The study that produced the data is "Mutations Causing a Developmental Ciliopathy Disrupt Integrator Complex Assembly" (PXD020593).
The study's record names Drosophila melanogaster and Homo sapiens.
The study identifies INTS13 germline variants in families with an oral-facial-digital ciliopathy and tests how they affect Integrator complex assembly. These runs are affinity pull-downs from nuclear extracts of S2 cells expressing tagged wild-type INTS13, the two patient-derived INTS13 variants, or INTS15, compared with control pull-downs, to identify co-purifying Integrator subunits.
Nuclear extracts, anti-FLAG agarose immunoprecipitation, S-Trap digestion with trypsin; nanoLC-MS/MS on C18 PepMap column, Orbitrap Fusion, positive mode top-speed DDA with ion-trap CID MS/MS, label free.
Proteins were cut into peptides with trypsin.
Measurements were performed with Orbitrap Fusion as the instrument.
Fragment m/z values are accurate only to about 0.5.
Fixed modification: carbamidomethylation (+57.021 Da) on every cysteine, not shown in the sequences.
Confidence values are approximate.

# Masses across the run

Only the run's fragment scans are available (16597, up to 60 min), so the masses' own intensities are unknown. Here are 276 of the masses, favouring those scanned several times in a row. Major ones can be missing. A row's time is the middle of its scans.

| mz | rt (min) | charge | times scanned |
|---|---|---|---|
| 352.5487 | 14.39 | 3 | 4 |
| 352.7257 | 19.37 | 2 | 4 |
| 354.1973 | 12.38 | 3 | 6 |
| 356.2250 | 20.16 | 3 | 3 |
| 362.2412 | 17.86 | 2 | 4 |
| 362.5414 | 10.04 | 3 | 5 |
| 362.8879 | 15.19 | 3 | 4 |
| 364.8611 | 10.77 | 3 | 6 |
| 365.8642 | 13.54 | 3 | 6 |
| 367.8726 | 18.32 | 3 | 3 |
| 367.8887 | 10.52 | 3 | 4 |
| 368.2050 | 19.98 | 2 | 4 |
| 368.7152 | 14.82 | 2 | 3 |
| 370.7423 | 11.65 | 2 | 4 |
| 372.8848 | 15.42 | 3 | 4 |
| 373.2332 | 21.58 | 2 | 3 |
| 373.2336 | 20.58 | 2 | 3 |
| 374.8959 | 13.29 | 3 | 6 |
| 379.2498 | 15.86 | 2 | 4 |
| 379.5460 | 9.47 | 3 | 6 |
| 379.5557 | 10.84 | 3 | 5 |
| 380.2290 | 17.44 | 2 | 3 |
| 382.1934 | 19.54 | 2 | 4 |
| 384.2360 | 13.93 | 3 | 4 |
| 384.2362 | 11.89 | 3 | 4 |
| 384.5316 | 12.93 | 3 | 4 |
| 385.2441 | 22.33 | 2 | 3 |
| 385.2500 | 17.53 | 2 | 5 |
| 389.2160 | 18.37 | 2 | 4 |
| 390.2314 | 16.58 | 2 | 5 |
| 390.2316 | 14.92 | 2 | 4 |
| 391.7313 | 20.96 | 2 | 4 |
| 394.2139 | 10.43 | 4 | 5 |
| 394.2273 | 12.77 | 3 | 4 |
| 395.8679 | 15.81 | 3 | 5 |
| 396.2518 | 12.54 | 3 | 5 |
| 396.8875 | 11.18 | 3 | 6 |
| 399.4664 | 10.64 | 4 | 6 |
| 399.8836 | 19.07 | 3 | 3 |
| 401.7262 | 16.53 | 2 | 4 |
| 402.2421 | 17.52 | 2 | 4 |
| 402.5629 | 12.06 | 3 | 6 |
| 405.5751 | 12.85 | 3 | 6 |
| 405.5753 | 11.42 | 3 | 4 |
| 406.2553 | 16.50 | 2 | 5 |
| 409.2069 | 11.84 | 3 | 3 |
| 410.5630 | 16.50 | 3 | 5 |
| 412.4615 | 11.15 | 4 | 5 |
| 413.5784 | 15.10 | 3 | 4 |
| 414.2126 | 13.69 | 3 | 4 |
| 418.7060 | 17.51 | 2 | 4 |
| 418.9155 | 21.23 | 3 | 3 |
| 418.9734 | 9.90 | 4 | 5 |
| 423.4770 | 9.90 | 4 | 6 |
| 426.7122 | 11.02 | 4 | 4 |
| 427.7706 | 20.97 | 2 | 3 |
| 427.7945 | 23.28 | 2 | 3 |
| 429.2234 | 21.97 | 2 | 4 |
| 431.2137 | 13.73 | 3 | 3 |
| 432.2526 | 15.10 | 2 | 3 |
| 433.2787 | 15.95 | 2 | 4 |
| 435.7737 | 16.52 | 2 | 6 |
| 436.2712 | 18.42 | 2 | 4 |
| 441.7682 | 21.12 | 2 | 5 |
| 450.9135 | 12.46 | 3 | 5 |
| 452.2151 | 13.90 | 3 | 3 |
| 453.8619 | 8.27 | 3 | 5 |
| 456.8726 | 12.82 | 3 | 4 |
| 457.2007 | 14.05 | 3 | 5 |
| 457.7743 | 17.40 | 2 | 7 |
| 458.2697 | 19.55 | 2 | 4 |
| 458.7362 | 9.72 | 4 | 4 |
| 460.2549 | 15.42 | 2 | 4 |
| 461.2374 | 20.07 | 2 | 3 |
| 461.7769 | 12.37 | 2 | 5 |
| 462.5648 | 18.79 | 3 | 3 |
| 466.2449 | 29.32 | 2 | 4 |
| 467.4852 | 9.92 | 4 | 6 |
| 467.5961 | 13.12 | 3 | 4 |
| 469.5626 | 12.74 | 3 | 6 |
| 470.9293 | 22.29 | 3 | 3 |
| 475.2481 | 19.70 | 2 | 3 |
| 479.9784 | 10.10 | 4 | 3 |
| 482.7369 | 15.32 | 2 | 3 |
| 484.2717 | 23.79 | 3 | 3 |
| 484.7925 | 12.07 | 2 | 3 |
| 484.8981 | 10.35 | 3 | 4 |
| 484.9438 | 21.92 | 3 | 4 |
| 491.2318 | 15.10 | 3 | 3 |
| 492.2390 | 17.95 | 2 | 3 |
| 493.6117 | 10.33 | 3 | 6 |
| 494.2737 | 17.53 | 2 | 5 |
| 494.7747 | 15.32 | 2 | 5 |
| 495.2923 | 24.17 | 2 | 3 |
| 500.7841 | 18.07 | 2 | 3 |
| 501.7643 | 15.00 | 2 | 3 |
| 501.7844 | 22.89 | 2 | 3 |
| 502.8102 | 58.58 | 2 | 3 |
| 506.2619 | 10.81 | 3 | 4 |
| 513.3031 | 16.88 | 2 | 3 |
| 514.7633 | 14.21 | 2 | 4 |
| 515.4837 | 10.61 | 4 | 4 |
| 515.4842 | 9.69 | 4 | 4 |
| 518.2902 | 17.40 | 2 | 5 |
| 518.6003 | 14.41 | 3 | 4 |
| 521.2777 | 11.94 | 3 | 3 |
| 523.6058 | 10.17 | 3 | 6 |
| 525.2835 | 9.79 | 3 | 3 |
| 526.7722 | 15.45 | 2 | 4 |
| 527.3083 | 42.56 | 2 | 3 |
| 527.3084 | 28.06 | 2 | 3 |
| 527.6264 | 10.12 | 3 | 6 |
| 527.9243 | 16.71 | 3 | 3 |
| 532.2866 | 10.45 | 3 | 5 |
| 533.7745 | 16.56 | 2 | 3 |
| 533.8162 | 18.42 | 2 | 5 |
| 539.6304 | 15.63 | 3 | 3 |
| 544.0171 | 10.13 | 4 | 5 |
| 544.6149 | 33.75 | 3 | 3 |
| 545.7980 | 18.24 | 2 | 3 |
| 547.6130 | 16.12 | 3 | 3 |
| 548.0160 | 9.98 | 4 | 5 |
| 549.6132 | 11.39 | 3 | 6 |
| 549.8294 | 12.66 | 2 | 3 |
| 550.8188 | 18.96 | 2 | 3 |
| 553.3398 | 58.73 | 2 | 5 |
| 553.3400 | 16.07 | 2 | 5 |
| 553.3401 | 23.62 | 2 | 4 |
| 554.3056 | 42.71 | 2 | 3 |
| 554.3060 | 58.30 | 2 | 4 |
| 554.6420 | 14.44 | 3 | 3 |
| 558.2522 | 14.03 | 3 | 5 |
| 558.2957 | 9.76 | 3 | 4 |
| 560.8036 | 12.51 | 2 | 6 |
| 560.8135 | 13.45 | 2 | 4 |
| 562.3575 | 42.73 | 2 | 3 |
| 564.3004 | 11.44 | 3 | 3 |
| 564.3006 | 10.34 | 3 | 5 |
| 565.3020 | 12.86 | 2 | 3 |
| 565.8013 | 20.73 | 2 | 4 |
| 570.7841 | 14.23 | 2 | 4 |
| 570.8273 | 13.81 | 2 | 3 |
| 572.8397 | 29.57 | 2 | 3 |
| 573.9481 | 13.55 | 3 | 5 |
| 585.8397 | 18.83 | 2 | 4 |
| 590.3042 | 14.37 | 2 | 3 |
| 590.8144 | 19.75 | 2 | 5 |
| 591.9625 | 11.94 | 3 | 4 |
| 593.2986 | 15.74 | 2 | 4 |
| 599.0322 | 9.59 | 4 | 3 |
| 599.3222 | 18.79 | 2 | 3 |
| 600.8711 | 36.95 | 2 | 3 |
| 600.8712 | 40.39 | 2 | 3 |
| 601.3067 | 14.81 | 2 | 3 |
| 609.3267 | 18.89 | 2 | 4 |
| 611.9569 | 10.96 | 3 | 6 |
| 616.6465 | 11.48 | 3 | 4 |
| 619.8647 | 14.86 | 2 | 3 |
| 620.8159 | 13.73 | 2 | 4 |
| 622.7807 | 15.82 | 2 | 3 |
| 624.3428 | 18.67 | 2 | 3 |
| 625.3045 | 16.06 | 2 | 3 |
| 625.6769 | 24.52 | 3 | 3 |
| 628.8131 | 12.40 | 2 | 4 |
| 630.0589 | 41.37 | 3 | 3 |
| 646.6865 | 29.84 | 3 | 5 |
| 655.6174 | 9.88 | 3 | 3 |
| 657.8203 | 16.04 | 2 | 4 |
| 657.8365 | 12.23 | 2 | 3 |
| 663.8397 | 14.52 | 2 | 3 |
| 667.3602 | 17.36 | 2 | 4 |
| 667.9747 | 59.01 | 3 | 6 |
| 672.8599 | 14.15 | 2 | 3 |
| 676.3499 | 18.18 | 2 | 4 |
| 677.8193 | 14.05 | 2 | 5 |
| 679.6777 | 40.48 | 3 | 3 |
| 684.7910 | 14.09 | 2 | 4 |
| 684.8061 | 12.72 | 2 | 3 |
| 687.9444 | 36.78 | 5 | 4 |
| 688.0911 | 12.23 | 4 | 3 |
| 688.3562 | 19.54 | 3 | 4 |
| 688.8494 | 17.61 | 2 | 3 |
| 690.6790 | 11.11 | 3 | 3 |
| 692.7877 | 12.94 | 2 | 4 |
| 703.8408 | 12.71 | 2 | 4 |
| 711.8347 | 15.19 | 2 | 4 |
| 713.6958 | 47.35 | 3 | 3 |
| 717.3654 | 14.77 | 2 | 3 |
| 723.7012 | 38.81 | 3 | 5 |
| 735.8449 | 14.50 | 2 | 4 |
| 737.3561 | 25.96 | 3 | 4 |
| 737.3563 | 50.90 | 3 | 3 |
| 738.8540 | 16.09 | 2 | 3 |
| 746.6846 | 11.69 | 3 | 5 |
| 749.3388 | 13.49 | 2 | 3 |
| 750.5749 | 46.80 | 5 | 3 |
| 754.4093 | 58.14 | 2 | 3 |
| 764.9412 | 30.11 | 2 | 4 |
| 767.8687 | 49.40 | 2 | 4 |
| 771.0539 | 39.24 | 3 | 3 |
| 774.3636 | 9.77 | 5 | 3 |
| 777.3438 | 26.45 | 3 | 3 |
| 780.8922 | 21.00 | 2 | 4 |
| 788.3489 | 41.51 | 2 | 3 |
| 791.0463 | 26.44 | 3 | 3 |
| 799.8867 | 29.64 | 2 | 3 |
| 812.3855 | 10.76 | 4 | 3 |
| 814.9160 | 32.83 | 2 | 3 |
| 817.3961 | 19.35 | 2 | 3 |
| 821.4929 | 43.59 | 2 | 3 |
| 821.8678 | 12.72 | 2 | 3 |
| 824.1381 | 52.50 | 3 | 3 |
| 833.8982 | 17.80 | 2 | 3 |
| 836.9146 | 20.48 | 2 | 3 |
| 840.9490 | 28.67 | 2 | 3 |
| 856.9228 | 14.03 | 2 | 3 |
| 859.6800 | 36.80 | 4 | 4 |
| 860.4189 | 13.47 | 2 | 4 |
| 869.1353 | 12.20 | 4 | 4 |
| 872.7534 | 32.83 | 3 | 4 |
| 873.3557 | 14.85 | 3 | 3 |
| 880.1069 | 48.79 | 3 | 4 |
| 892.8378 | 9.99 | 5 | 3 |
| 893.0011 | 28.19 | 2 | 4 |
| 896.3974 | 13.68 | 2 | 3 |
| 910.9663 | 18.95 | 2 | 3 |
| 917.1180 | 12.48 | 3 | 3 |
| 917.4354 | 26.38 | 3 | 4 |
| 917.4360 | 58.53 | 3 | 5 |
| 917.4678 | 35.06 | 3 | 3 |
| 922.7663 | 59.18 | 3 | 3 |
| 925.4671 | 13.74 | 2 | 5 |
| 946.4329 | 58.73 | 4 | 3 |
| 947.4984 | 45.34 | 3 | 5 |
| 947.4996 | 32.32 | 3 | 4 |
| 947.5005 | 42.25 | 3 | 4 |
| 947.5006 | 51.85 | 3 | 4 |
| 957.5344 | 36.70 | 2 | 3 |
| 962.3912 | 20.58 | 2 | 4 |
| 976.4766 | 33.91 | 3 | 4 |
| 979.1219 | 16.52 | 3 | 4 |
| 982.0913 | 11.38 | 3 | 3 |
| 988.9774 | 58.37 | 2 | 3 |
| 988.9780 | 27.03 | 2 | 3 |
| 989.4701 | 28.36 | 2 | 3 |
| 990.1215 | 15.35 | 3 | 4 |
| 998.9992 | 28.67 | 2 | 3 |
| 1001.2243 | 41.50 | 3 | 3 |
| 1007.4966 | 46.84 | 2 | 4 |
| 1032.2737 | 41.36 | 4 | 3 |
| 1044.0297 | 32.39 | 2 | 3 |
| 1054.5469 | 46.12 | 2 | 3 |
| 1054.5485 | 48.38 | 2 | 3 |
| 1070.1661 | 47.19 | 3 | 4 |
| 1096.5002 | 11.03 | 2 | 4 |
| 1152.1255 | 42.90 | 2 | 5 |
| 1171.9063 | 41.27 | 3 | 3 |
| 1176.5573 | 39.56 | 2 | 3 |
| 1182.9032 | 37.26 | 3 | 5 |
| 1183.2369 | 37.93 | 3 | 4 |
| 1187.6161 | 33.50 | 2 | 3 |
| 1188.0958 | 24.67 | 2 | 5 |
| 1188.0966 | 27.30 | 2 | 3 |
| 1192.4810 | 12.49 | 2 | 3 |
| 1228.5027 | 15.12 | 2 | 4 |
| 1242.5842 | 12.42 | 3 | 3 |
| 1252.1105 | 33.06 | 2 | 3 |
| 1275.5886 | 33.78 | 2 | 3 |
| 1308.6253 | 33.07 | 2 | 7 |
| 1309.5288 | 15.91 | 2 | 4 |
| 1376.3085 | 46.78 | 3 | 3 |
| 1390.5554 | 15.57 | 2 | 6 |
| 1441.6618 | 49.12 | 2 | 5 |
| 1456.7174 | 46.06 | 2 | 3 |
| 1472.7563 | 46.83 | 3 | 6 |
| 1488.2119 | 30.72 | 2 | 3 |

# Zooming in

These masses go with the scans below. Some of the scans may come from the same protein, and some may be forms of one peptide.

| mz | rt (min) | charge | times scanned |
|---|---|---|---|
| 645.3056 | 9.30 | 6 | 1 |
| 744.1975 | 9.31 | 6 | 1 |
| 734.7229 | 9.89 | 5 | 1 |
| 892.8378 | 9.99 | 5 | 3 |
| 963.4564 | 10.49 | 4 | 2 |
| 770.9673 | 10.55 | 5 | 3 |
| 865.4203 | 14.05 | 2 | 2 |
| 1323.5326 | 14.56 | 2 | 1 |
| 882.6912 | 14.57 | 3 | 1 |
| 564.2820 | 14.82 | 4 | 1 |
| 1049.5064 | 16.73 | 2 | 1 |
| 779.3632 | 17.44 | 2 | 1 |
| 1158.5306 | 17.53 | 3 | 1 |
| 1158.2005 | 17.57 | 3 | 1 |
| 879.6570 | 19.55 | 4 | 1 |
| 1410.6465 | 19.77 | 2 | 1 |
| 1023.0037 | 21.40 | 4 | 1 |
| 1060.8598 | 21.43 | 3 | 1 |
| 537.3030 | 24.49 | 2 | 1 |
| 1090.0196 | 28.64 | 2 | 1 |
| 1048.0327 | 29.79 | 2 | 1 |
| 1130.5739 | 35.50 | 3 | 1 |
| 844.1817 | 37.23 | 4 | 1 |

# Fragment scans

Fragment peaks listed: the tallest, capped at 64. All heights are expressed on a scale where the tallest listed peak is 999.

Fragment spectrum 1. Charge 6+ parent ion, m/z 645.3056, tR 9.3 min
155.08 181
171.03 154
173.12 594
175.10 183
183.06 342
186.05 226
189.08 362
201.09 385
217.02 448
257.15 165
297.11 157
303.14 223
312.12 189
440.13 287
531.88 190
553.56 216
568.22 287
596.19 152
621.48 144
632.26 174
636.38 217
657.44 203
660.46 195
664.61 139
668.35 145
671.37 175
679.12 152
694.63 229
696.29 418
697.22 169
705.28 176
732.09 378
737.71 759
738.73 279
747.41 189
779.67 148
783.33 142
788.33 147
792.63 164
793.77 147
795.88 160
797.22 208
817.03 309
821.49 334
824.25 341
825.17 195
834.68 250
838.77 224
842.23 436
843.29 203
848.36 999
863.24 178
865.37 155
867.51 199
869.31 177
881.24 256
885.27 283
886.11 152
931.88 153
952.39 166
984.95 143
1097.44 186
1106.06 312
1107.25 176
Fragment matches:
175.10 → y1 +R
303.14 → y2 +Q
440.13 → y3 +H
568.22 → y4 +Q
696.29 → y5 +Q
824.25 → y6 +Q
952.39 → y7 +Q
865.37 → y13^2
1106.06 → y17^2
737.71 → y17^3
848.36 → y20^3 +PPH
201.09 → b2 +LS
183.06 → b2-H2O
312.12 → b3-H2O
173.12 → a2
697.22 → y5 isotope
825.17 → y6 isotope
Top candidate: LSEANANNM[Oxidation]NHLPPHPQQQHQQQQQQQQQHQR [99%]
From: SANT domain protein SMRTER (Smr, Q9U4I2)

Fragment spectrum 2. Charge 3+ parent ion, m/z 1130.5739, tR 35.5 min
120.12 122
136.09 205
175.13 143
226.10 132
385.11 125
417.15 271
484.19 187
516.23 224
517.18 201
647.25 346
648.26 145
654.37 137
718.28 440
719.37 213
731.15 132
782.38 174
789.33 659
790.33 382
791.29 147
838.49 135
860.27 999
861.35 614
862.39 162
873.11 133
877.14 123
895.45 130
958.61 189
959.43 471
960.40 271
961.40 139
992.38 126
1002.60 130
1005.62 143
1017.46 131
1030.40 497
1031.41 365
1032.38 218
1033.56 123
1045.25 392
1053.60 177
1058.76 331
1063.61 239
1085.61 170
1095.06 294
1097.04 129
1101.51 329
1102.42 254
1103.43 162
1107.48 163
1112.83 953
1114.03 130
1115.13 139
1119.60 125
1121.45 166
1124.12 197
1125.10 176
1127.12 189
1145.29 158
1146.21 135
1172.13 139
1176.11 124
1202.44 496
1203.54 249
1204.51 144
Fragment matches:
175.13 → y1 +R
417.15 → y3 +NQ
516.23 → y4 +V
647.25 → y5 +M
718.28 → y6 +A
789.33 → y7 +A
860.27 → y8 +A
959.43 → y9 +V
1030.40 → y10 +A
1101.51 → y11 +A
1202.44 → y12 +T
1017.46 → b9
1058.76 → b18^2
1145.29 → b20^2 +AT
1085.61 → b19-H2O^2
136.09 → imm. Y
648.26 → y5 isotope
719.37 → y6 isotope
790.33 → y7 isotope
861.35 → y8 isotope
960.40 → y9 isotope
1031.41 → y10 isotope
1102.42 → y11 isotope
1203.54 → y12 isotope
Top candidate: ILM[Oxidation]PHPQALQYTSEYLTNATAAVAAAMVNQR [99%]
From: SANT domain protein SMRTER (Smr, Q9U4I2)

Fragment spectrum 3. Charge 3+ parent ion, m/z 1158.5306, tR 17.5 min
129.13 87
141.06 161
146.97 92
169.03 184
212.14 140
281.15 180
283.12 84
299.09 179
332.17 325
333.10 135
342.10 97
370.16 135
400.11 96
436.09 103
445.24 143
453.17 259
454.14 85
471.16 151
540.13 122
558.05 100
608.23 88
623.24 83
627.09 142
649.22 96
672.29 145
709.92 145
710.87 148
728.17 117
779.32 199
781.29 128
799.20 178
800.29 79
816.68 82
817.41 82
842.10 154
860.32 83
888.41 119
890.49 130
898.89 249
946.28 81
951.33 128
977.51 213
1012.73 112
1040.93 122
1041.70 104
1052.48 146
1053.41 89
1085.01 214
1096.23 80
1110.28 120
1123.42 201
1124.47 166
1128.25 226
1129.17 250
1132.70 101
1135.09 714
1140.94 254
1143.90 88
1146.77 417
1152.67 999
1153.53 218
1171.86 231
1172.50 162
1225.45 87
Fragment matches:
146.97 → y1 +K
332.17 → y3 +GQ
445.24 → y4 +L
608.23 → y5 +Y
779.32 → y7 +GN
951.33 → y9 +TA
1052.48 → y10 +T
1123.42 → y11 +A
709.92 → y14^2 +GHT
842.10 → y16^2 +TY
977.51 → y19^2 +GVN[Deamidated]
1085.01 → y22^2 +SGA
1171.86 → y24^2 +SS
1135.09 → y35^3
169.03 → b2 +AP
283.12 → b3 +N
370.16 → b4 +S
471.16 → b5 +T
817.41 → b9
888.41 → b10 +A
453.17 → b5-H2O
141.06 → a2
342.10 → a4
860.32 → a10
1152.67 → prec-H2O^3
1053.41 → y10 isotope
1124.47 → y11 isotope
Top candidate: APNSTSSTAANESSSGAGVN[Deamidated]TYGHTATTAGNYLGQK [45%] or APNSTSSTAANESSSGAGVNTYGHTATTAGNYLGQK picked at isotope +1 [20%] or APNSTSSTAAN[Deamidated]ESSSGAGVNTYGHTATTAGNYLGQK [15%] or none of these [20%]
From: SANT domain protein SMRTER (Smr, Q9U4I2)

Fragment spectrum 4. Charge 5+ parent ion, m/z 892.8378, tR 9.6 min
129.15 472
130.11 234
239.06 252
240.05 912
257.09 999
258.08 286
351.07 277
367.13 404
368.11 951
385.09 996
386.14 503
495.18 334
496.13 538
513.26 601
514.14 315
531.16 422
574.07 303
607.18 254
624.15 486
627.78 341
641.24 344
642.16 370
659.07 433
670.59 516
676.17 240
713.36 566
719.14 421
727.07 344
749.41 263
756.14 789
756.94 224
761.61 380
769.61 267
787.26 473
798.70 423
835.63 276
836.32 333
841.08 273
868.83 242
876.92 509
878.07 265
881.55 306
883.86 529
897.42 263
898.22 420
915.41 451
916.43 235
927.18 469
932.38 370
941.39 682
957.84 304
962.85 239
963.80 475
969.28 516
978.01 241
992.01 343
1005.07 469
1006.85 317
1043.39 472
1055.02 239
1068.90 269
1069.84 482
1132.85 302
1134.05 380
Fragment matches:
531.16 → y4
659.07 → y5 +Q
787.26 → y6 +Q
915.41 → y7 +Q
1043.39 → y8 +Q
876.92 → b14^2
1005.07 → b16^2 +QQ
1068.90 → b17^2 +Q
1132.85 → b18^2 +Q
841.08 → b20^3 +QQ
883.86 → b21^3 +Q
969.28 → b23^3 +QQ
257.09 → y2-H2O
385.09 → y3-H2O
641.24 → y5-H2O
897.42 → y7-H2O
916.43 → y7 isotope
Top candidate: TNLHLQIHHHHQQQQQQQQQQQQQQQQQQQQQQQK [90%]
From: SANT domain protein SMRTER (Smr, Q9U4I2)

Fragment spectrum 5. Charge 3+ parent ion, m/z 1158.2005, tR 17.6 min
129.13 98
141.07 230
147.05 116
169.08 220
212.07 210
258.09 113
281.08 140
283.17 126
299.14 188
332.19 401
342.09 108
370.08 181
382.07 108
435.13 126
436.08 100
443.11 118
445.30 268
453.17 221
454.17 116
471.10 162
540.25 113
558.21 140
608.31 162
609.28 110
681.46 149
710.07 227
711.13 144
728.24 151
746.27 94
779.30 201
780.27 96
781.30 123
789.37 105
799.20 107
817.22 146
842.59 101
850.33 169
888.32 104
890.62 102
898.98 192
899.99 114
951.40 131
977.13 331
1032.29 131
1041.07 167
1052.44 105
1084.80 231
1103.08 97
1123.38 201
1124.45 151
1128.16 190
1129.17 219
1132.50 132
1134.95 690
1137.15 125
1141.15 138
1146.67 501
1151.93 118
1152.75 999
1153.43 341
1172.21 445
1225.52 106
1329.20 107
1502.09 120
Fragment matches:
147.05 → y1 +K
332.19 → y3 +GQ
445.30 → y4 +L
608.31 → y5 +Y
779.30 → y7 +GN
850.33 → y8 +A
951.40 → y9 +T
1052.44 → y10 +T
1123.38 → y11 +A
681.46 → y13^2 +HT
710.07 → y14^2 +G
898.98 → y17^2 +NTY
977.13 → y19^2 +GV
1041.07 → y21^2 +GA
1084.80 → y22^2 +S
1128.16 → y23^2 +S
1502.09 → y31^2
1134.95 → y35^3
169.08 → b2 +AP
283.17 → b3 +N
370.08 → b4 +S
471.10 → b5 +T
558.21 → b6 +S
746.27 → b8 +ST
817.22 → b9 +A
888.32 → b10 +A
258.09 → y2-NH3
453.17 → b5-H2O
540.25 → b6-H2O
728.24 → b8-H2O
799.20 → b9-H2O
141.07 → a2
342.09 → a4
443.11 → a5
789.37 → b18^2 or a9
780.27 → y7 isotope
1124.45 → y11 isotope
Top candidate: APNSTSSTAANESSSGAGVNTYGHTATTAGNYLGQK [99%]
From: SANT domain protein SMRTER (Smr, Q9U4I2)

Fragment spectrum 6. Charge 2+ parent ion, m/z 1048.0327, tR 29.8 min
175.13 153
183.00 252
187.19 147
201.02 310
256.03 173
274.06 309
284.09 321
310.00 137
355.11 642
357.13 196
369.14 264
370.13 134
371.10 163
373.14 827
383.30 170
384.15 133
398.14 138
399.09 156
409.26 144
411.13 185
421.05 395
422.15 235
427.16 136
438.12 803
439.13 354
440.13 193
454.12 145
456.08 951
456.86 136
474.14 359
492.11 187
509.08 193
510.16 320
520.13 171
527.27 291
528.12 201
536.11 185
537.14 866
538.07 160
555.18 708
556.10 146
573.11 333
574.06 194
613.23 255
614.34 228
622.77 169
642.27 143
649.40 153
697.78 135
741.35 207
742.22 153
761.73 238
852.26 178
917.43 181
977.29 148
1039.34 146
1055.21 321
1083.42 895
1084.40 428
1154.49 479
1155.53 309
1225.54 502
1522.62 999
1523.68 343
Fragment matches:
175.13 → y1 +R
536.11 → y4 +YPT
649.40 → y5 +L
1083.42 → y9
1154.49 → y10 +A
1225.54 → y11 +A
613.23 → y11^2
1522.62 → y14 +PSL
761.73 → y14^2
274.06 → b3 +GDT
474.14 → b5 +VT
573.11 → b6 +V
256.03 → b3-H2O
355.11 → b4-H2O
456.08 → b5-H2O
555.18 → b6-H2O
642.27 → a7
373.14 → y3 or b4
556.10 → b6-H2O isotope
1084.40 → y9 isotope
1155.53 → y10 isotope
1523.68 → y14 isotope
Top candidate: GDTVTVPSLAAPSSYLYPTR [90%]
From: SANT domain protein SMRTER (Smr, Q9U4I2)

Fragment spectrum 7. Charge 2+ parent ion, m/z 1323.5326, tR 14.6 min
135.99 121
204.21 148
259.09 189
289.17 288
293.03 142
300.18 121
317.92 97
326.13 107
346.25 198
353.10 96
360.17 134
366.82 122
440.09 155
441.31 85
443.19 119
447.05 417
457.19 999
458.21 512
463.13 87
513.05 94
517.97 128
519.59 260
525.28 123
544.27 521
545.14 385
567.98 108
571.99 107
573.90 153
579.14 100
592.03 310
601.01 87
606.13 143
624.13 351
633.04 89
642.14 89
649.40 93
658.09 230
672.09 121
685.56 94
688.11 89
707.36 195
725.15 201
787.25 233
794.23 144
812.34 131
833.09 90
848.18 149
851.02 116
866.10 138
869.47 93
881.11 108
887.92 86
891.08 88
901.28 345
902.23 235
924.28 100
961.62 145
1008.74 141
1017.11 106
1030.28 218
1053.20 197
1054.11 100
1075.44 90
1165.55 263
Fragment matches:
289.17 → y2 +NR
360.17 → y3 +A
457.19 → y4 +P
544.27 → y5 +S
658.09 → y6 +N
787.25 → y7 +E
901.28 → y8 +N
1030.28 → y9 +E
317.92 → b3 +TSE
447.05 → b4 +E
725.15 → b6 +YD
440.09 → y4-NH3
592.03 → b5-H2O
794.23 → b7-H2O
881.11 → b8-H2O
1053.20 → b10-H2O
135.99 → imm. Y
902.23 → y8 isotope
1054.11 → b10-H2O isotope
Top candidate: TSEEYDSSATETADEENENSPANR [99%]
From: SANT domain protein SMRTER (Smr, Q9U4I2)

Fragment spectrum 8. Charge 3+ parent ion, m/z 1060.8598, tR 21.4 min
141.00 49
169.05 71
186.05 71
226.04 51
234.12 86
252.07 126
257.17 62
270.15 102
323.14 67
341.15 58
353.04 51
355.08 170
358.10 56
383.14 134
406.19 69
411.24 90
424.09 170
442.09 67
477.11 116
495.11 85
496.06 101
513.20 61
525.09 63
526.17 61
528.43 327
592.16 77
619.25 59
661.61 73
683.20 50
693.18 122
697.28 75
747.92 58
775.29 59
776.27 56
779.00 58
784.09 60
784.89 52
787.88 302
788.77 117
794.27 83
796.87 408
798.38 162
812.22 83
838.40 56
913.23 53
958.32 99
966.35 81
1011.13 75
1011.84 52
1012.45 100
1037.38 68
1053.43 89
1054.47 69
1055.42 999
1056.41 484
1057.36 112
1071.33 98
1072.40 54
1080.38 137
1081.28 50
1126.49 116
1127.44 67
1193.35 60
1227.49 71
Fragment matches:
619.25 → y7
958.32 → y10 +PEI
1055.42 → y11 +P
528.43 → y11^2
1126.49 → y12 +A
1227.49 → y13 +T
186.05 → b2 +NA
257.17 → b3 +A
358.10 → b4 +T
812.22 → b10
913.23 → b11 +T
1071.33 → b13 +GT
1037.38 → y11-H2O
525.09 → b7-H2O
794.27 → b10-H2O
1053.43 → b13-H2O
747.92 → b18-H2O^2
798.38 → b19-H2O^2
1054.47 → b13-H2O isotope
1056.41 → y11 isotope
1072.40 → b13 isotope
1127.44 → y12 isotope
Top candidate: NAATAGGPTATGTPTAATTPATATAPPEISAGGEAK [90%]
From: SANT domain protein SMRTER (Smr, Q9U4I2)

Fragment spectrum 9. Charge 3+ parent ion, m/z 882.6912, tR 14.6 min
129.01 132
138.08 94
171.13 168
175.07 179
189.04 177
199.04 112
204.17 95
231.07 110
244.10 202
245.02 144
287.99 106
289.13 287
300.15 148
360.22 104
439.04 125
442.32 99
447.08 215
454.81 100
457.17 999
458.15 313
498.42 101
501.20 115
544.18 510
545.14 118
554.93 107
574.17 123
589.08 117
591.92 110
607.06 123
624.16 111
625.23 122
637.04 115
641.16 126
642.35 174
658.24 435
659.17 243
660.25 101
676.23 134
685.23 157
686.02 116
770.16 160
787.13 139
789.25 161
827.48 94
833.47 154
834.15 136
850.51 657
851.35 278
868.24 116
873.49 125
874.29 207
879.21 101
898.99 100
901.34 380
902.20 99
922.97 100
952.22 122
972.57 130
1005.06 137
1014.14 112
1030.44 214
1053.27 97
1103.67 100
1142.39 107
The same neutral mass as scan 7, in a different charge state and at about the same time. The peaks in common include that scan's b4, y2, y3, y4, y5, y6, y8 and y9.
Fragment matches:
175.07 → y1 +R
289.13 → y2 +N
360.22 → y3 +A
457.17 → y4 +P
544.18 → y5 +S
658.24 → y6 +N
901.34 → y8 +NE
1030.44 → y9 +E
874.29 → y16^2
189.04 → b2 +TS
447.08 → b4 +EE
873.49 → b16^2
1142.39 → y10-NH3
642.35 → b12-H2O^2
458.15 → y4 isotope
545.14 → y5 isotope
659.17 → y6 isotope
902.20 → y8 isotope
Top candidate: TSEEYDSSATETADEENENSPANR [99%]
From: SANT domain protein SMRTER (Smr, Q9U4I2)

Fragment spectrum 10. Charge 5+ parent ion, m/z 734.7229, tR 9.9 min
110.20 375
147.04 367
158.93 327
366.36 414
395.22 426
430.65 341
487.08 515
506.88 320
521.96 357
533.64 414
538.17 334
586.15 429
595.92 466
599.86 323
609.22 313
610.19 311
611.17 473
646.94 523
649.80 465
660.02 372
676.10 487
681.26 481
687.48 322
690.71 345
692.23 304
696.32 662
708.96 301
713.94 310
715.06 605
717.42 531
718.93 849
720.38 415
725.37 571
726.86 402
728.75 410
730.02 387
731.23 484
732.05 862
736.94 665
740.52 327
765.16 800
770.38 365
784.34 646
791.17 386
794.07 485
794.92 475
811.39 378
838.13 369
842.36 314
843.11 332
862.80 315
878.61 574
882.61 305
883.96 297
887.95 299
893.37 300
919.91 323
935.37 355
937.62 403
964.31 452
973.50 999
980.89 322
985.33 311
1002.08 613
Fragment matches:
147.04 → y1 +K
985.33 → y9
1002.08 → y19^2
862.80 → b21^2
731.23 → prec-H2O^5
110.20 → imm. H
Top candidate: DGHSPHTGAGGSSSSGSGSGGPSSSDRHHGPPPPTMSMK [90%]
From: SANT domain protein SMRTER (Smr, Q9U4I2)

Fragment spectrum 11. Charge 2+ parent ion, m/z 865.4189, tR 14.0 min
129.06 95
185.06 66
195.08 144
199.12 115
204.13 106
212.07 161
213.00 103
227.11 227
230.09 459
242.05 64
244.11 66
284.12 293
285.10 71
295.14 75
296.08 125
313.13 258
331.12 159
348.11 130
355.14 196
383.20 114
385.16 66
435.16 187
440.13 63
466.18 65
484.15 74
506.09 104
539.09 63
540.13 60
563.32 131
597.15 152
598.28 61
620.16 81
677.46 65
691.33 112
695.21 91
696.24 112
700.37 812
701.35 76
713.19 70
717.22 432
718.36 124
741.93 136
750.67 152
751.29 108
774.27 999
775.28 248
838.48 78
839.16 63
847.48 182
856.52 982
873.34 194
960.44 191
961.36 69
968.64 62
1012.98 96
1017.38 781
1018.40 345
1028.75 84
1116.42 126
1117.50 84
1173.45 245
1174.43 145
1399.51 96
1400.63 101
Fragment matches:
204.13 → y2 +GK
348.11 → y4 +GS
435.16 → y5 +S
506.09 → y6 +A
563.32 → y7 +G
620.16 → y8 +G
717.22 → y9 +P
774.27 → y10 +G
873.34 → y11 +V
960.44 → y12 +S
1017.38 → y13 +G
1116.42 → y14 +V
1173.45 → y15 +G
1399.51 → y17 +PE
700.37 → y17^2
751.29 → y18^2 +T
230.09 → b2 +QT
331.12 → b3 +T
713.19 → b7
129.06 → y1-H2O
691.33 → y17-H2O^2
741.93 → y18-H2O^2
212.07 → b2-H2O
313.13 → b3-H2O
539.09 → b5-H2O
597.15 → b6-NH3
695.21 → b7-H2O
696.24 → b7-NH3
856.52 → prec-H2O^2
598.28 → b6-NH3 isotope
718.36 → y9 isotope
775.28 → y10 isotope
961.36 → y12 isotope
1018.40 → y13 isotope
1117.50 → y14 isotope
1174.43 → y15 isotope
1400.63 → y17 isotope
Top candidate: QTTPEGVGSVGPGGASGSGK [99%]
From: SANT domain protein SMRTER (Smr, Q9U4I2)

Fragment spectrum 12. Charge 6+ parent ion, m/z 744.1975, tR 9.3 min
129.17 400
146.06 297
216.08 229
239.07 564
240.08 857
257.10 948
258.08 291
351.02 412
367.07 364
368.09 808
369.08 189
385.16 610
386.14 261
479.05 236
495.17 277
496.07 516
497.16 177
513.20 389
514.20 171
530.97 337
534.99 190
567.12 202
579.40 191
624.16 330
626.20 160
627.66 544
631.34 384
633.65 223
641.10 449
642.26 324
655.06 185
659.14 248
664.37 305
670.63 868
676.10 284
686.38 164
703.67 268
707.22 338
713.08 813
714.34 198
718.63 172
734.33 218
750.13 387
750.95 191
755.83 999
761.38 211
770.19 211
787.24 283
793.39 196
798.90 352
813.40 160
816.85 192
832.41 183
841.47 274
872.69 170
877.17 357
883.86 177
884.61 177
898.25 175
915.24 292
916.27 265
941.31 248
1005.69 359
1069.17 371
The same neutral mass as scan 4, in a different charge state and at about the same time. The peaks in common include scan 4's b14^2, b17^2, y5, y6 and y7.
Fragment matches:
659.14 → y5
787.24 → y6 +Q
915.24 → y7 +Q
714.34 → y11^2
216.08 → b2 +TN
579.40 → b5 +LHL
877.17 → b14^2
941.31 → b15^2 +Q
1069.17 → b17^2 +QQ
713.08 → b17^3
755.83 → b18^3 +Q
129.17 → y1-H2O
257.10 → y2-H2O
385.16 → y3-H2O
513.20 → y4-H2O
514.20 → y4-H2O isotope
Top candidate: TNLHLQIHHHHQQQQQQQQQQQQQQQQQQQQQQQK [99%]
From: SANT domain protein SMRTER (Smr, Q9U4I2)

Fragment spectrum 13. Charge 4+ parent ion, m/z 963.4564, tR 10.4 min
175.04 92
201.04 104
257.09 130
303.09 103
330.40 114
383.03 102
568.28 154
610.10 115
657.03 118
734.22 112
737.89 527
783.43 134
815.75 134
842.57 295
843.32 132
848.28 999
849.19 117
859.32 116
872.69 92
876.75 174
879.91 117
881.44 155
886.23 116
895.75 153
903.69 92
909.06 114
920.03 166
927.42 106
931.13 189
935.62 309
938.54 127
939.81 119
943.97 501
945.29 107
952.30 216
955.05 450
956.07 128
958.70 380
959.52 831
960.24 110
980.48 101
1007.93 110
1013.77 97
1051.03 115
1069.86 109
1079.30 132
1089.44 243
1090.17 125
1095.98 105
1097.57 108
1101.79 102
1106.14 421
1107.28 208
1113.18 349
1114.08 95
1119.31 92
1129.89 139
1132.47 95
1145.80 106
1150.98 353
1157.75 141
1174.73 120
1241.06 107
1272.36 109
Relative to scan 1, this peptide measures about 15.99 Da lighter. Recurring here: that scan's b2, y1, y2, y4, y7, y17^2, y17^3 and y20^3.
Fragment matches:
175.04 → y1 +R
303.09 → y2 +Q
568.28 → y4 +QH
952.30 → y7 +QQQ
1106.14 → y17^2
737.89 → y17^3
848.28 → y20^3 +PPH
1113.18 → y27^3
1150.98 → y28^3 +N
201.04 → b2 +LS
945.29 → b9
1129.89 → b20^2
927.42 → b9-H2O
1089.44 → y26^3 or b28-H2O^3
1174.73 → y18^2 or y29^3
Top candidate: LSEANANNMNHLPPHPQQQHQQQQQQQQQHQR [99%]
From: SANT domain protein SMRTER (Smr, Q9U4I2)

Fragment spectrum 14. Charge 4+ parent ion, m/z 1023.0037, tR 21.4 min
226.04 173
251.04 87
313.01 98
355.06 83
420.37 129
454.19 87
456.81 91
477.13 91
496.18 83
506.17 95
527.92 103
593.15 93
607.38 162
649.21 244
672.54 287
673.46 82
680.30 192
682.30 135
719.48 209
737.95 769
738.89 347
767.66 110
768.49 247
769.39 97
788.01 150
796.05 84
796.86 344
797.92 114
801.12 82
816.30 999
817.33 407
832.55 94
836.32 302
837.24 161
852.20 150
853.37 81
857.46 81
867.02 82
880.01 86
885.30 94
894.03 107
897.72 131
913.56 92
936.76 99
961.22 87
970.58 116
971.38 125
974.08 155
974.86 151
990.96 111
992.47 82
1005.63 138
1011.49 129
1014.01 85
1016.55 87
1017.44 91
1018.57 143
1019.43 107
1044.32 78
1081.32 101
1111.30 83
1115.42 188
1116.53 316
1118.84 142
Fragment matches:
506.17 → y4
593.15 → y5 +S
680.30 → y6 +S
836.32 → y8 +GV
992.47 → y10 +GV
719.48 → y14^2
816.30 → y16^2 +PP
1115.42 → y22^2
649.21 → b6
1018.57 → prec-H2O^4
837.24 → y8 isotope
Top candidate: HSPAQQPGGNQQLPPPPQQSSPQAPPPQGYGVGVSSPYAR [90%]
From: SANT domain protein SMRTER (Smr, Q9U4I2)

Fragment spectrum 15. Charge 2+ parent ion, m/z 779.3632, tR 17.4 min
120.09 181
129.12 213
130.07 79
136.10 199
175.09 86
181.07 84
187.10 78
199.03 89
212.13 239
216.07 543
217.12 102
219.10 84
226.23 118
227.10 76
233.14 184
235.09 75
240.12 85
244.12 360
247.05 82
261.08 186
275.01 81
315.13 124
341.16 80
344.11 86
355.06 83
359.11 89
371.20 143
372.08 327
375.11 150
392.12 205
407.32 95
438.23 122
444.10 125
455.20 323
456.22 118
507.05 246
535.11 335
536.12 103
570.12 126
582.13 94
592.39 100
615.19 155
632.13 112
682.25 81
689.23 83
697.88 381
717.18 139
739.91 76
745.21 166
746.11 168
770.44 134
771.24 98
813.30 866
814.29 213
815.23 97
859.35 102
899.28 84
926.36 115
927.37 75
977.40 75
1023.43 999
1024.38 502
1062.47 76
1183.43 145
Fragment matches:
244.12 → y2 +PK
455.20 → y4 +PN
813.30 → y7 +PTC
407.32 → y7^2
926.36 → y8 +L
1023.43 → y9 +P
592.39 → y10^2 +C
697.88 → y12^2 +PN
261.08 → b2 +YP
375.11 → b3 +N
535.11 → b4 +C
632.13 → b5 +P
745.21 → b6 +L
129.12 → y1-H2O
233.14 → a2
507.05 → a4
615.19 → y5 or b5-NH3
1183.43 → y10 or b10-NH3
770.44 → prec-H2O^2
456.22 → y4 isotope
536.12 → b4 isotope
814.29 → y7 isotope
927.37 → y8 isotope
1024.38 → y9 isotope
Top candidate: YPNCPLPTCPNPK [99%]
From: SANT domain protein SMRTER (Smr, Q9U4I2)

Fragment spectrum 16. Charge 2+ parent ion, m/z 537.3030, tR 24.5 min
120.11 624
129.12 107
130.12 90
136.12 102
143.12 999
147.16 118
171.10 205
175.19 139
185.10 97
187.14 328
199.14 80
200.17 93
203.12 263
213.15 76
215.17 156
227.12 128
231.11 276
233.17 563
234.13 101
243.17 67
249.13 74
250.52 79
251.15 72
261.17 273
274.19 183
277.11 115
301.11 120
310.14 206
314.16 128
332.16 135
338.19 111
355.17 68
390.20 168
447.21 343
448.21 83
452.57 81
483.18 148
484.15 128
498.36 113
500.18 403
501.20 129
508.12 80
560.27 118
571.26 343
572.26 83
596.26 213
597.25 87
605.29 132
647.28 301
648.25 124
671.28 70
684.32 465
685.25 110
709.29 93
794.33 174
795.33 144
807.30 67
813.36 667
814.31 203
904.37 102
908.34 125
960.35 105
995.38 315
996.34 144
Fragment matches:
175.19 → y1 +R
274.19 → y2 +V
500.18 → y4 +PE
250.52 → y4^2
571.26 → y5 +A
684.32 → y6 +L
813.36 → y7 +E
960.35 → y8 +F
261.17 → b2 +LF
390.20 → b3 +E
671.28 → b6 +LAP
483.18 → y4-NH3
243.17 → b2-H2O
233.17 → a2
120.11 → imm. F
501.20 → y4 isotope
572.26 → y5 isotope
685.25 → y6 isotope
814.31 → y7 isotope
Top candidate: LFELAPEVR [99%]
From: SANT domain protein SMRTER (Smr, Q9U4I2)

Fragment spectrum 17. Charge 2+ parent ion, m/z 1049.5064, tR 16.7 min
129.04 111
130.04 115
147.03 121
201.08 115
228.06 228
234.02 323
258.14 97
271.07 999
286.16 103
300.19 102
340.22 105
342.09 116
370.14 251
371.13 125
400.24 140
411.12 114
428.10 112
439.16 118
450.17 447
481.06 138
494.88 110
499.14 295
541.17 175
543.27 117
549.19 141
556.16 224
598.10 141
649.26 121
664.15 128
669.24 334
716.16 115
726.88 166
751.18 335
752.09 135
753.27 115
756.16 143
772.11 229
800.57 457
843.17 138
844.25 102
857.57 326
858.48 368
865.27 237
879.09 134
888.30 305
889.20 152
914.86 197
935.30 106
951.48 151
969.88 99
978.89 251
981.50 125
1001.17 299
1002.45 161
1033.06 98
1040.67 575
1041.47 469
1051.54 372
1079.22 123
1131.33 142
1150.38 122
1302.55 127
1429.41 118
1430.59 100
Fragment matches:
147.03 → y1 +K
234.02 → y2 +S
450.17 → y4 +SE
549.19 → y5 +V
664.15 → y6 +D
751.18 → y7 +S
888.30 → y8 +H
1429.41 → y14
800.57 → y16^2 +GL
271.07 → b3 +AAQ
370.14 → b4 +V
499.14 → b5 +E
556.16 → b6 +G
669.24 → b7 +L
129.04 → y1-H2O
130.04 → y1-NH3
481.06 → b5-H2O
342.09 → a4
1040.67 → prec-H2O^2
752.09 → y7 isotope
889.20 → y8 isotope
1430.59 → y14 isotope
Top candidate: AAQVEGLGAGNELHSDVSESK [99%]
From: SANT domain protein SMRTER (Smr, Q9U4I2)

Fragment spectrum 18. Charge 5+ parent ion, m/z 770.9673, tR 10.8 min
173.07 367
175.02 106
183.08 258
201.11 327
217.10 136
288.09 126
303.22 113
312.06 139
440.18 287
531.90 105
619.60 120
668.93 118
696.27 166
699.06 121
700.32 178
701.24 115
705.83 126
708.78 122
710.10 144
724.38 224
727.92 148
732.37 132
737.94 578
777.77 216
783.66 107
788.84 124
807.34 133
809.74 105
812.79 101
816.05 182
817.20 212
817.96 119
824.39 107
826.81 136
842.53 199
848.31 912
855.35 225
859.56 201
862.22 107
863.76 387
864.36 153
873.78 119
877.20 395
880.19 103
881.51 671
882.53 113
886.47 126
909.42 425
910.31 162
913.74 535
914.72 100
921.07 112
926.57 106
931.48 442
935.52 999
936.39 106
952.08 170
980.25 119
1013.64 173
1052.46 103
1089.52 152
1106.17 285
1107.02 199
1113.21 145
The same neutral mass as scan 13, in a different charge state and at about the same time. Shared peaks include that scan's b2, y1, y2, y17^2, y17^3 and y20^3.
Fragment matches:
175.02 → y1 +R
303.22 → y2 +Q
440.18 → y3 +H
696.27 → y5 +QQ
824.39 → y6 +Q
668.93 → y10^2
1106.17 → y17^2
737.94 → y17^3
783.66 → y18^3 +H
848.31 → y20^3 +PP
931.48 → y22^3 +HL
201.11 → b2 +LS
700.32 → b7
807.34 → y6-NH3
183.08 → b2-H2O
312.06 → b3-H2O
173.07 → a2
Top candidate: LSEANANNMNHLPPHPQQQHQQQQQQQQQHQR [99%]
From: SANT domain protein SMRTER (Smr, Q9U4I2)

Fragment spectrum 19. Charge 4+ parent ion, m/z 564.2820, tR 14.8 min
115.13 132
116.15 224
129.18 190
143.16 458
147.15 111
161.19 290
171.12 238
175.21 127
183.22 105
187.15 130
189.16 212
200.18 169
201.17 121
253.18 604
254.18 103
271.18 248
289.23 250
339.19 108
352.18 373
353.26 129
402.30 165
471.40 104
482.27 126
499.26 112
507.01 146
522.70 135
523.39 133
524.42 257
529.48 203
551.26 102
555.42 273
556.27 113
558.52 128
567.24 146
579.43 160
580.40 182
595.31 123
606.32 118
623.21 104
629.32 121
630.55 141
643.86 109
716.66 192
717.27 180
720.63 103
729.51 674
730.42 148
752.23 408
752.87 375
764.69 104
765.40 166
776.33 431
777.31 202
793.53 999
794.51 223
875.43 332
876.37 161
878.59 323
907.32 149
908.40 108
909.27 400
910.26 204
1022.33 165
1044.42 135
Compared with scan 17, this peptide measures about 156.10 Da heavier. The peaks in common include scan 17's b3 and b5. Shifted by that mass, divided by the ion's charge: scan 17's y4 to 606.32 (y5 here), y7 to 907.32 (y8 here), y8 to 1044.42 (y9 here), y16^2 to 878.59 (y17^2 here).
Fragment matches:
175.21 → y1 +R
606.32 → y5
907.32 → y8 +SDV
1044.42 → y9 +H
643.86 → y11^2 +EL
729.51 → y13^2 +GN
793.53 → y15^2 +GA
529.48 → y15^3
567.24 → y16^3 +L
878.59 → y17^2 +G
629.32 → y18^3 +E
143.16 → b2 +AA
271.18 → b3 +Q
499.26 → b5 +VE
253.18 → b3-H2O
352.18 → b4-H2O
482.27 → b5-NH3
115.13 → a2
353.26 → b4-H2O isotope
908.40 → y8 isotope
Top candidate: AAQVEGLGAGNELHSDVSESKR [99%]
From: SANT domain protein SMRTER (Smr, Q9U4I2)

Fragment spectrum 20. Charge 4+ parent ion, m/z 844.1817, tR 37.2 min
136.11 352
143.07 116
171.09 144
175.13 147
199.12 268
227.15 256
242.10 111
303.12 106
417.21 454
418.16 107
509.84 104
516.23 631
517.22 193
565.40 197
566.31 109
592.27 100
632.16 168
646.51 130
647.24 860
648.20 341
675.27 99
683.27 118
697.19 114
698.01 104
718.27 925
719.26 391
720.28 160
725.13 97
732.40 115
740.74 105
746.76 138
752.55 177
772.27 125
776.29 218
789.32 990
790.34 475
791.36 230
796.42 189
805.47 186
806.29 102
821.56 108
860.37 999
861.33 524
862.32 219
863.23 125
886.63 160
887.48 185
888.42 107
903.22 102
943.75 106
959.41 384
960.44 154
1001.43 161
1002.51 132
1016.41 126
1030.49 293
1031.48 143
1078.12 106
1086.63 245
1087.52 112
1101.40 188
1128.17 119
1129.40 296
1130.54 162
Compared with scan 2, this peptide measures about 16.00 Da lighter. Recurring here: scan 2's y4, y5, y6, y7, y8, y9, y10 and y11. Moved by the same mass: scan 2's b9 to 1001.43.
Fragment matches:
175.13 → y1 +R
303.12 → y2 +Q
417.21 → y3 +N
516.23 → y4 +V
647.24 → y5 +M
718.27 → y6 +A
789.32 → y7 +A
860.37 → y8 +A
959.41 → y9 +V
1030.49 → y10 +A
1101.40 → y11 +A
227.15 → b2 +IL
592.27 → b5 +MPH
1001.43 → b9
565.40 → b10^2 +Q
740.74 → b13^2 +YTS
805.47 → b14^2 +E
943.75 → b16^2 +YL
1086.63 → b19^2 +TNA
772.27 → y7-NH3
1128.17 → b20-H2O^2
199.12 → a2
136.11 → imm. Y
418.16 → y3 isotope
517.22 → y4 isotope
648.20 → y5 isotope
719.26 → y6 isotope
790.34 → y7 isotope
861.33 → y8 isotope
960.44 → y9 isotope
1031.48 → y10 isotope
Top candidate: ILMPHPQALQYTSEYLTNATAAVAAAMVNQR [99%]
From: SANT domain protein SMRTER (Smr, Q9U4I2)

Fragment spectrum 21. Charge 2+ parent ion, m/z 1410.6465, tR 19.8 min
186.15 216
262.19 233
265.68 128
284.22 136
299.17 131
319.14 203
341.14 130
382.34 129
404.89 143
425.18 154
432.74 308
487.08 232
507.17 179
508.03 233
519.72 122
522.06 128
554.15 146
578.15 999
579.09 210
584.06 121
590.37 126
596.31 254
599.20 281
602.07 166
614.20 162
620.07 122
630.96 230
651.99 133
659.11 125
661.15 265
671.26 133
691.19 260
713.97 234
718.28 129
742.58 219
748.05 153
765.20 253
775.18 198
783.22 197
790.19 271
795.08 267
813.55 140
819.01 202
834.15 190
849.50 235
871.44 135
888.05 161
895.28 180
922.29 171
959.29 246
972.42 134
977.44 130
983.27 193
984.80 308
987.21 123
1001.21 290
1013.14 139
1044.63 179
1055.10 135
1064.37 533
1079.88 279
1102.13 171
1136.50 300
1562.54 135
Fragment matches:
262.19 → y2 +DK
319.14 → y3 +G
507.17 → y5 +TS
578.15 → y6 +A
849.50 → y9 +ASI
1064.37 → y11 +TN
748.05 → b9
299.17 → b4-H2O
987.21 → b12-NH3
691.19 → b8 or y7
579.09 → y6 isotope
Top candidate: ASTGGDDSGANAGGAAPGSLAATNASIATSGDK [90%]
From: SANT domain protein SMRTER (Smr, Q9U4I2)

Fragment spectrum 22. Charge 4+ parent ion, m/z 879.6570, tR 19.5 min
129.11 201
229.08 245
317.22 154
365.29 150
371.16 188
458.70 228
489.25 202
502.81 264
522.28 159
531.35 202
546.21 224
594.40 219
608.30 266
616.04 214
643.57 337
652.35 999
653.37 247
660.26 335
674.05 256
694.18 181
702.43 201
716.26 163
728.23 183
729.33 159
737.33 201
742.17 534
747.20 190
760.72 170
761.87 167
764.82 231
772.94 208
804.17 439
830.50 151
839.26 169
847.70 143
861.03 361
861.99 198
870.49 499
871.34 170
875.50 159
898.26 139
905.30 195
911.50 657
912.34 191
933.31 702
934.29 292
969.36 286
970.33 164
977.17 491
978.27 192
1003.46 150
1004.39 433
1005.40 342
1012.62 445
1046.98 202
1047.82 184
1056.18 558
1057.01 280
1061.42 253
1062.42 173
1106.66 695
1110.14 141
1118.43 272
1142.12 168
Fragment matches:
317.22 → y3 +GLK
742.17 → y7
969.36 → y9 +NI
594.40 → y11^2 +SM
861.03 → y17^2
911.50 → y18^2 +T
977.17 → y19^2 +M
1012.62 → y20^2 +A
1056.18 → y21^2 +S
1106.66 → y22^2 +T
1142.12 → y23^2 +A
546.21 → b4
660.26 → b5 +N
747.20 → b6 +S
933.31 → b8 +GE
1004.39 → b9 +A
502.81 → b9^2
1061.42 → b10 +G
531.35 → b10^2
1118.43 → b11 +G
652.35 → b13^2 +NA
1003.46 → y20-H2O^2
1046.98 → y21-H2O^2
905.30 → a8
804.17 → b7 or y16^2
934.29 → b8 isotope
970.33 → y9 isotope
1005.40 → b9 isotope
1062.42 → b10 isotope
Top candidate: RFELNSGEAGGNATSAMTNSSTSGSMNISNSHGLK picked at isotope +1 [98%]
From: SANT domain protein SMRTER (Smr, Q9U4I2)

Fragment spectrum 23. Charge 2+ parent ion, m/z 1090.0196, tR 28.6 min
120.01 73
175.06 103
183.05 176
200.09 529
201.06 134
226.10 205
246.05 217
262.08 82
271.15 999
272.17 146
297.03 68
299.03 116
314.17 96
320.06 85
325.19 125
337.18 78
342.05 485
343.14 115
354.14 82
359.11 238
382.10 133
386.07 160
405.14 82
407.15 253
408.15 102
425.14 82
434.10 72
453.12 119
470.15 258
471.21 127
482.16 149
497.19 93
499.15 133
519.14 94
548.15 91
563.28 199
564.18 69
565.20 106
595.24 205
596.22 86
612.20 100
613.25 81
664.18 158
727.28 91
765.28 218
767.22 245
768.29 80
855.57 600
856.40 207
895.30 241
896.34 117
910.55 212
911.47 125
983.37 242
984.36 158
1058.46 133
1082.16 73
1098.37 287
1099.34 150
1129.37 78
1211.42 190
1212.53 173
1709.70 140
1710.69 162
Fragment matches:
175.06 → y1 +R
407.15 → y3 +MT
563.28 → y5 +GV
664.18 → y6 +T
765.28 → y7 +T
983.37 → y9 +SM
1098.37 → y10 +D
1211.42 → y11 +I
1709.70 → y15
200.09 → b2 +AQ
271.15 → b3 +A
342.05 → b4 +A
470.15 → b5 +Q
910.55 → y16-H2O^2
183.05 → b2-NH3
325.19 → b4-NH3
453.12 → b5-NH3
314.17 → a4
855.57 → y15^2 or b8
564.18 → y5 isotope
984.36 → y9 isotope
1099.34 → y10 isotope
1212.53 → y11 isotope
1710.69 → y15 isotope
Top candidate: AQAAQPQCIIDSMTTGVMTR [99%]
From: SANT domain protein SMRTER (Smr, Q9U4I2)

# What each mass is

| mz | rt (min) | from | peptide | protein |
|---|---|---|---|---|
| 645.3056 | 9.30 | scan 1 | LSEANANNM[Oxidation]NHLPPHPQQQHQQQQQQQQQHQR | Smr |
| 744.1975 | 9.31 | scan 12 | TNLHLQIHHHHQQQQQQQQQQQQQQQQQQQQQQQK | Smr |
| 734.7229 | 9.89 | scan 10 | DGHSPHTGAGGSSSSGSGSGGPSSSDRHHGPPPPTMSMK | Smr |
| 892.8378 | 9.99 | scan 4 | TNLHLQIHHHHQQQQQQQQQQQQQQQQQQQQQQQK | Smr |
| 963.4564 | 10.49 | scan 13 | LSEANANNMNHLPPHPQQQHQQQQQQQQQHQR | Smr |
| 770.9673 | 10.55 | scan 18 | LSEANANNMNHLPPHPQQQHQQQQQQQQQHQR | Smr |
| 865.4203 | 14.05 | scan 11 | QTTPEGVGSVGPGGASGSGK | Smr |
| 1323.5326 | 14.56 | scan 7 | TSEEYDSSATETADEENENSPANR | Smr |
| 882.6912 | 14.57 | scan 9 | TSEEYDSSATETADEENENSPANR | Smr |
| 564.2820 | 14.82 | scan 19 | AAQVEGLGAGNELHSDVSESKR | Smr |
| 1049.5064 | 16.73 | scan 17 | AAQVEGLGAGNELHSDVSESK | Smr |
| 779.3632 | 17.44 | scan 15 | YPNCPLPTCPNPK | Smr |
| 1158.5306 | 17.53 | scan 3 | APNSTSSTAANESSSGAGVN[Deamidated]TYGHTATTAGNYLGQK (modification uncertain) | Smr |
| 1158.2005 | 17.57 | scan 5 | APNSTSSTAANESSSGAGVNTYGHTATTAGNYLGQK | Smr |
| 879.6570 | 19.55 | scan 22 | RFELNSGEAGGNATSAMTNSSTSGSMNISNSHGLK picked at isotope +1 | Smr |
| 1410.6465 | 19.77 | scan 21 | ASTGGDDSGANAGGAAPGSLAATNASIATSGDK | Smr |
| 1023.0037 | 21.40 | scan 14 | HSPAQQPGGNQQLPPPPQQSSPQAPPPQGYGVGVSSPYAR | Smr |
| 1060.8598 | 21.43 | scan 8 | NAATAGGPTATGTPTAATTPATATAPPEISAGGEAK | Smr |
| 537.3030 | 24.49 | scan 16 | LFELAPEVR | Smr |
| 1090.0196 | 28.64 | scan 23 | AQAAQPQCIIDSMTTGVMTR | Smr |
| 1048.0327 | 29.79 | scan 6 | GDTVTVPSLAAPSSYLYPTR | Smr |
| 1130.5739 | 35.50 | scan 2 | ILM[Oxidation]PHPQALQYTSEYLTNATAAVAAAMVNQR | Smr |
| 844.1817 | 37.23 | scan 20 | ILMPHPQALQYTSEYLTNATAAVAAAMVNQR | Smr |

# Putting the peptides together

- Scans 1, 2, 3, 4, 5, 6, 7, 8, 9, 10, 11, 12, 13, 14, 15, 16, 17, 18, 19, 20, 21, 22 and 23: 17 peptides of SANT domain protein SMRTER (Smr, Q9U4I2). These scans cover residues 81-115, 363-393, 422-453, 938-957, 1092-1127, 1260-1292, 1302-1337, 1340-1361, 1363-1397, 1547-1559, 1572-1580, 1757-1780, 2119-2157, 2168-2187, 2341-2360 and 2393-2432 of its 3469 residues.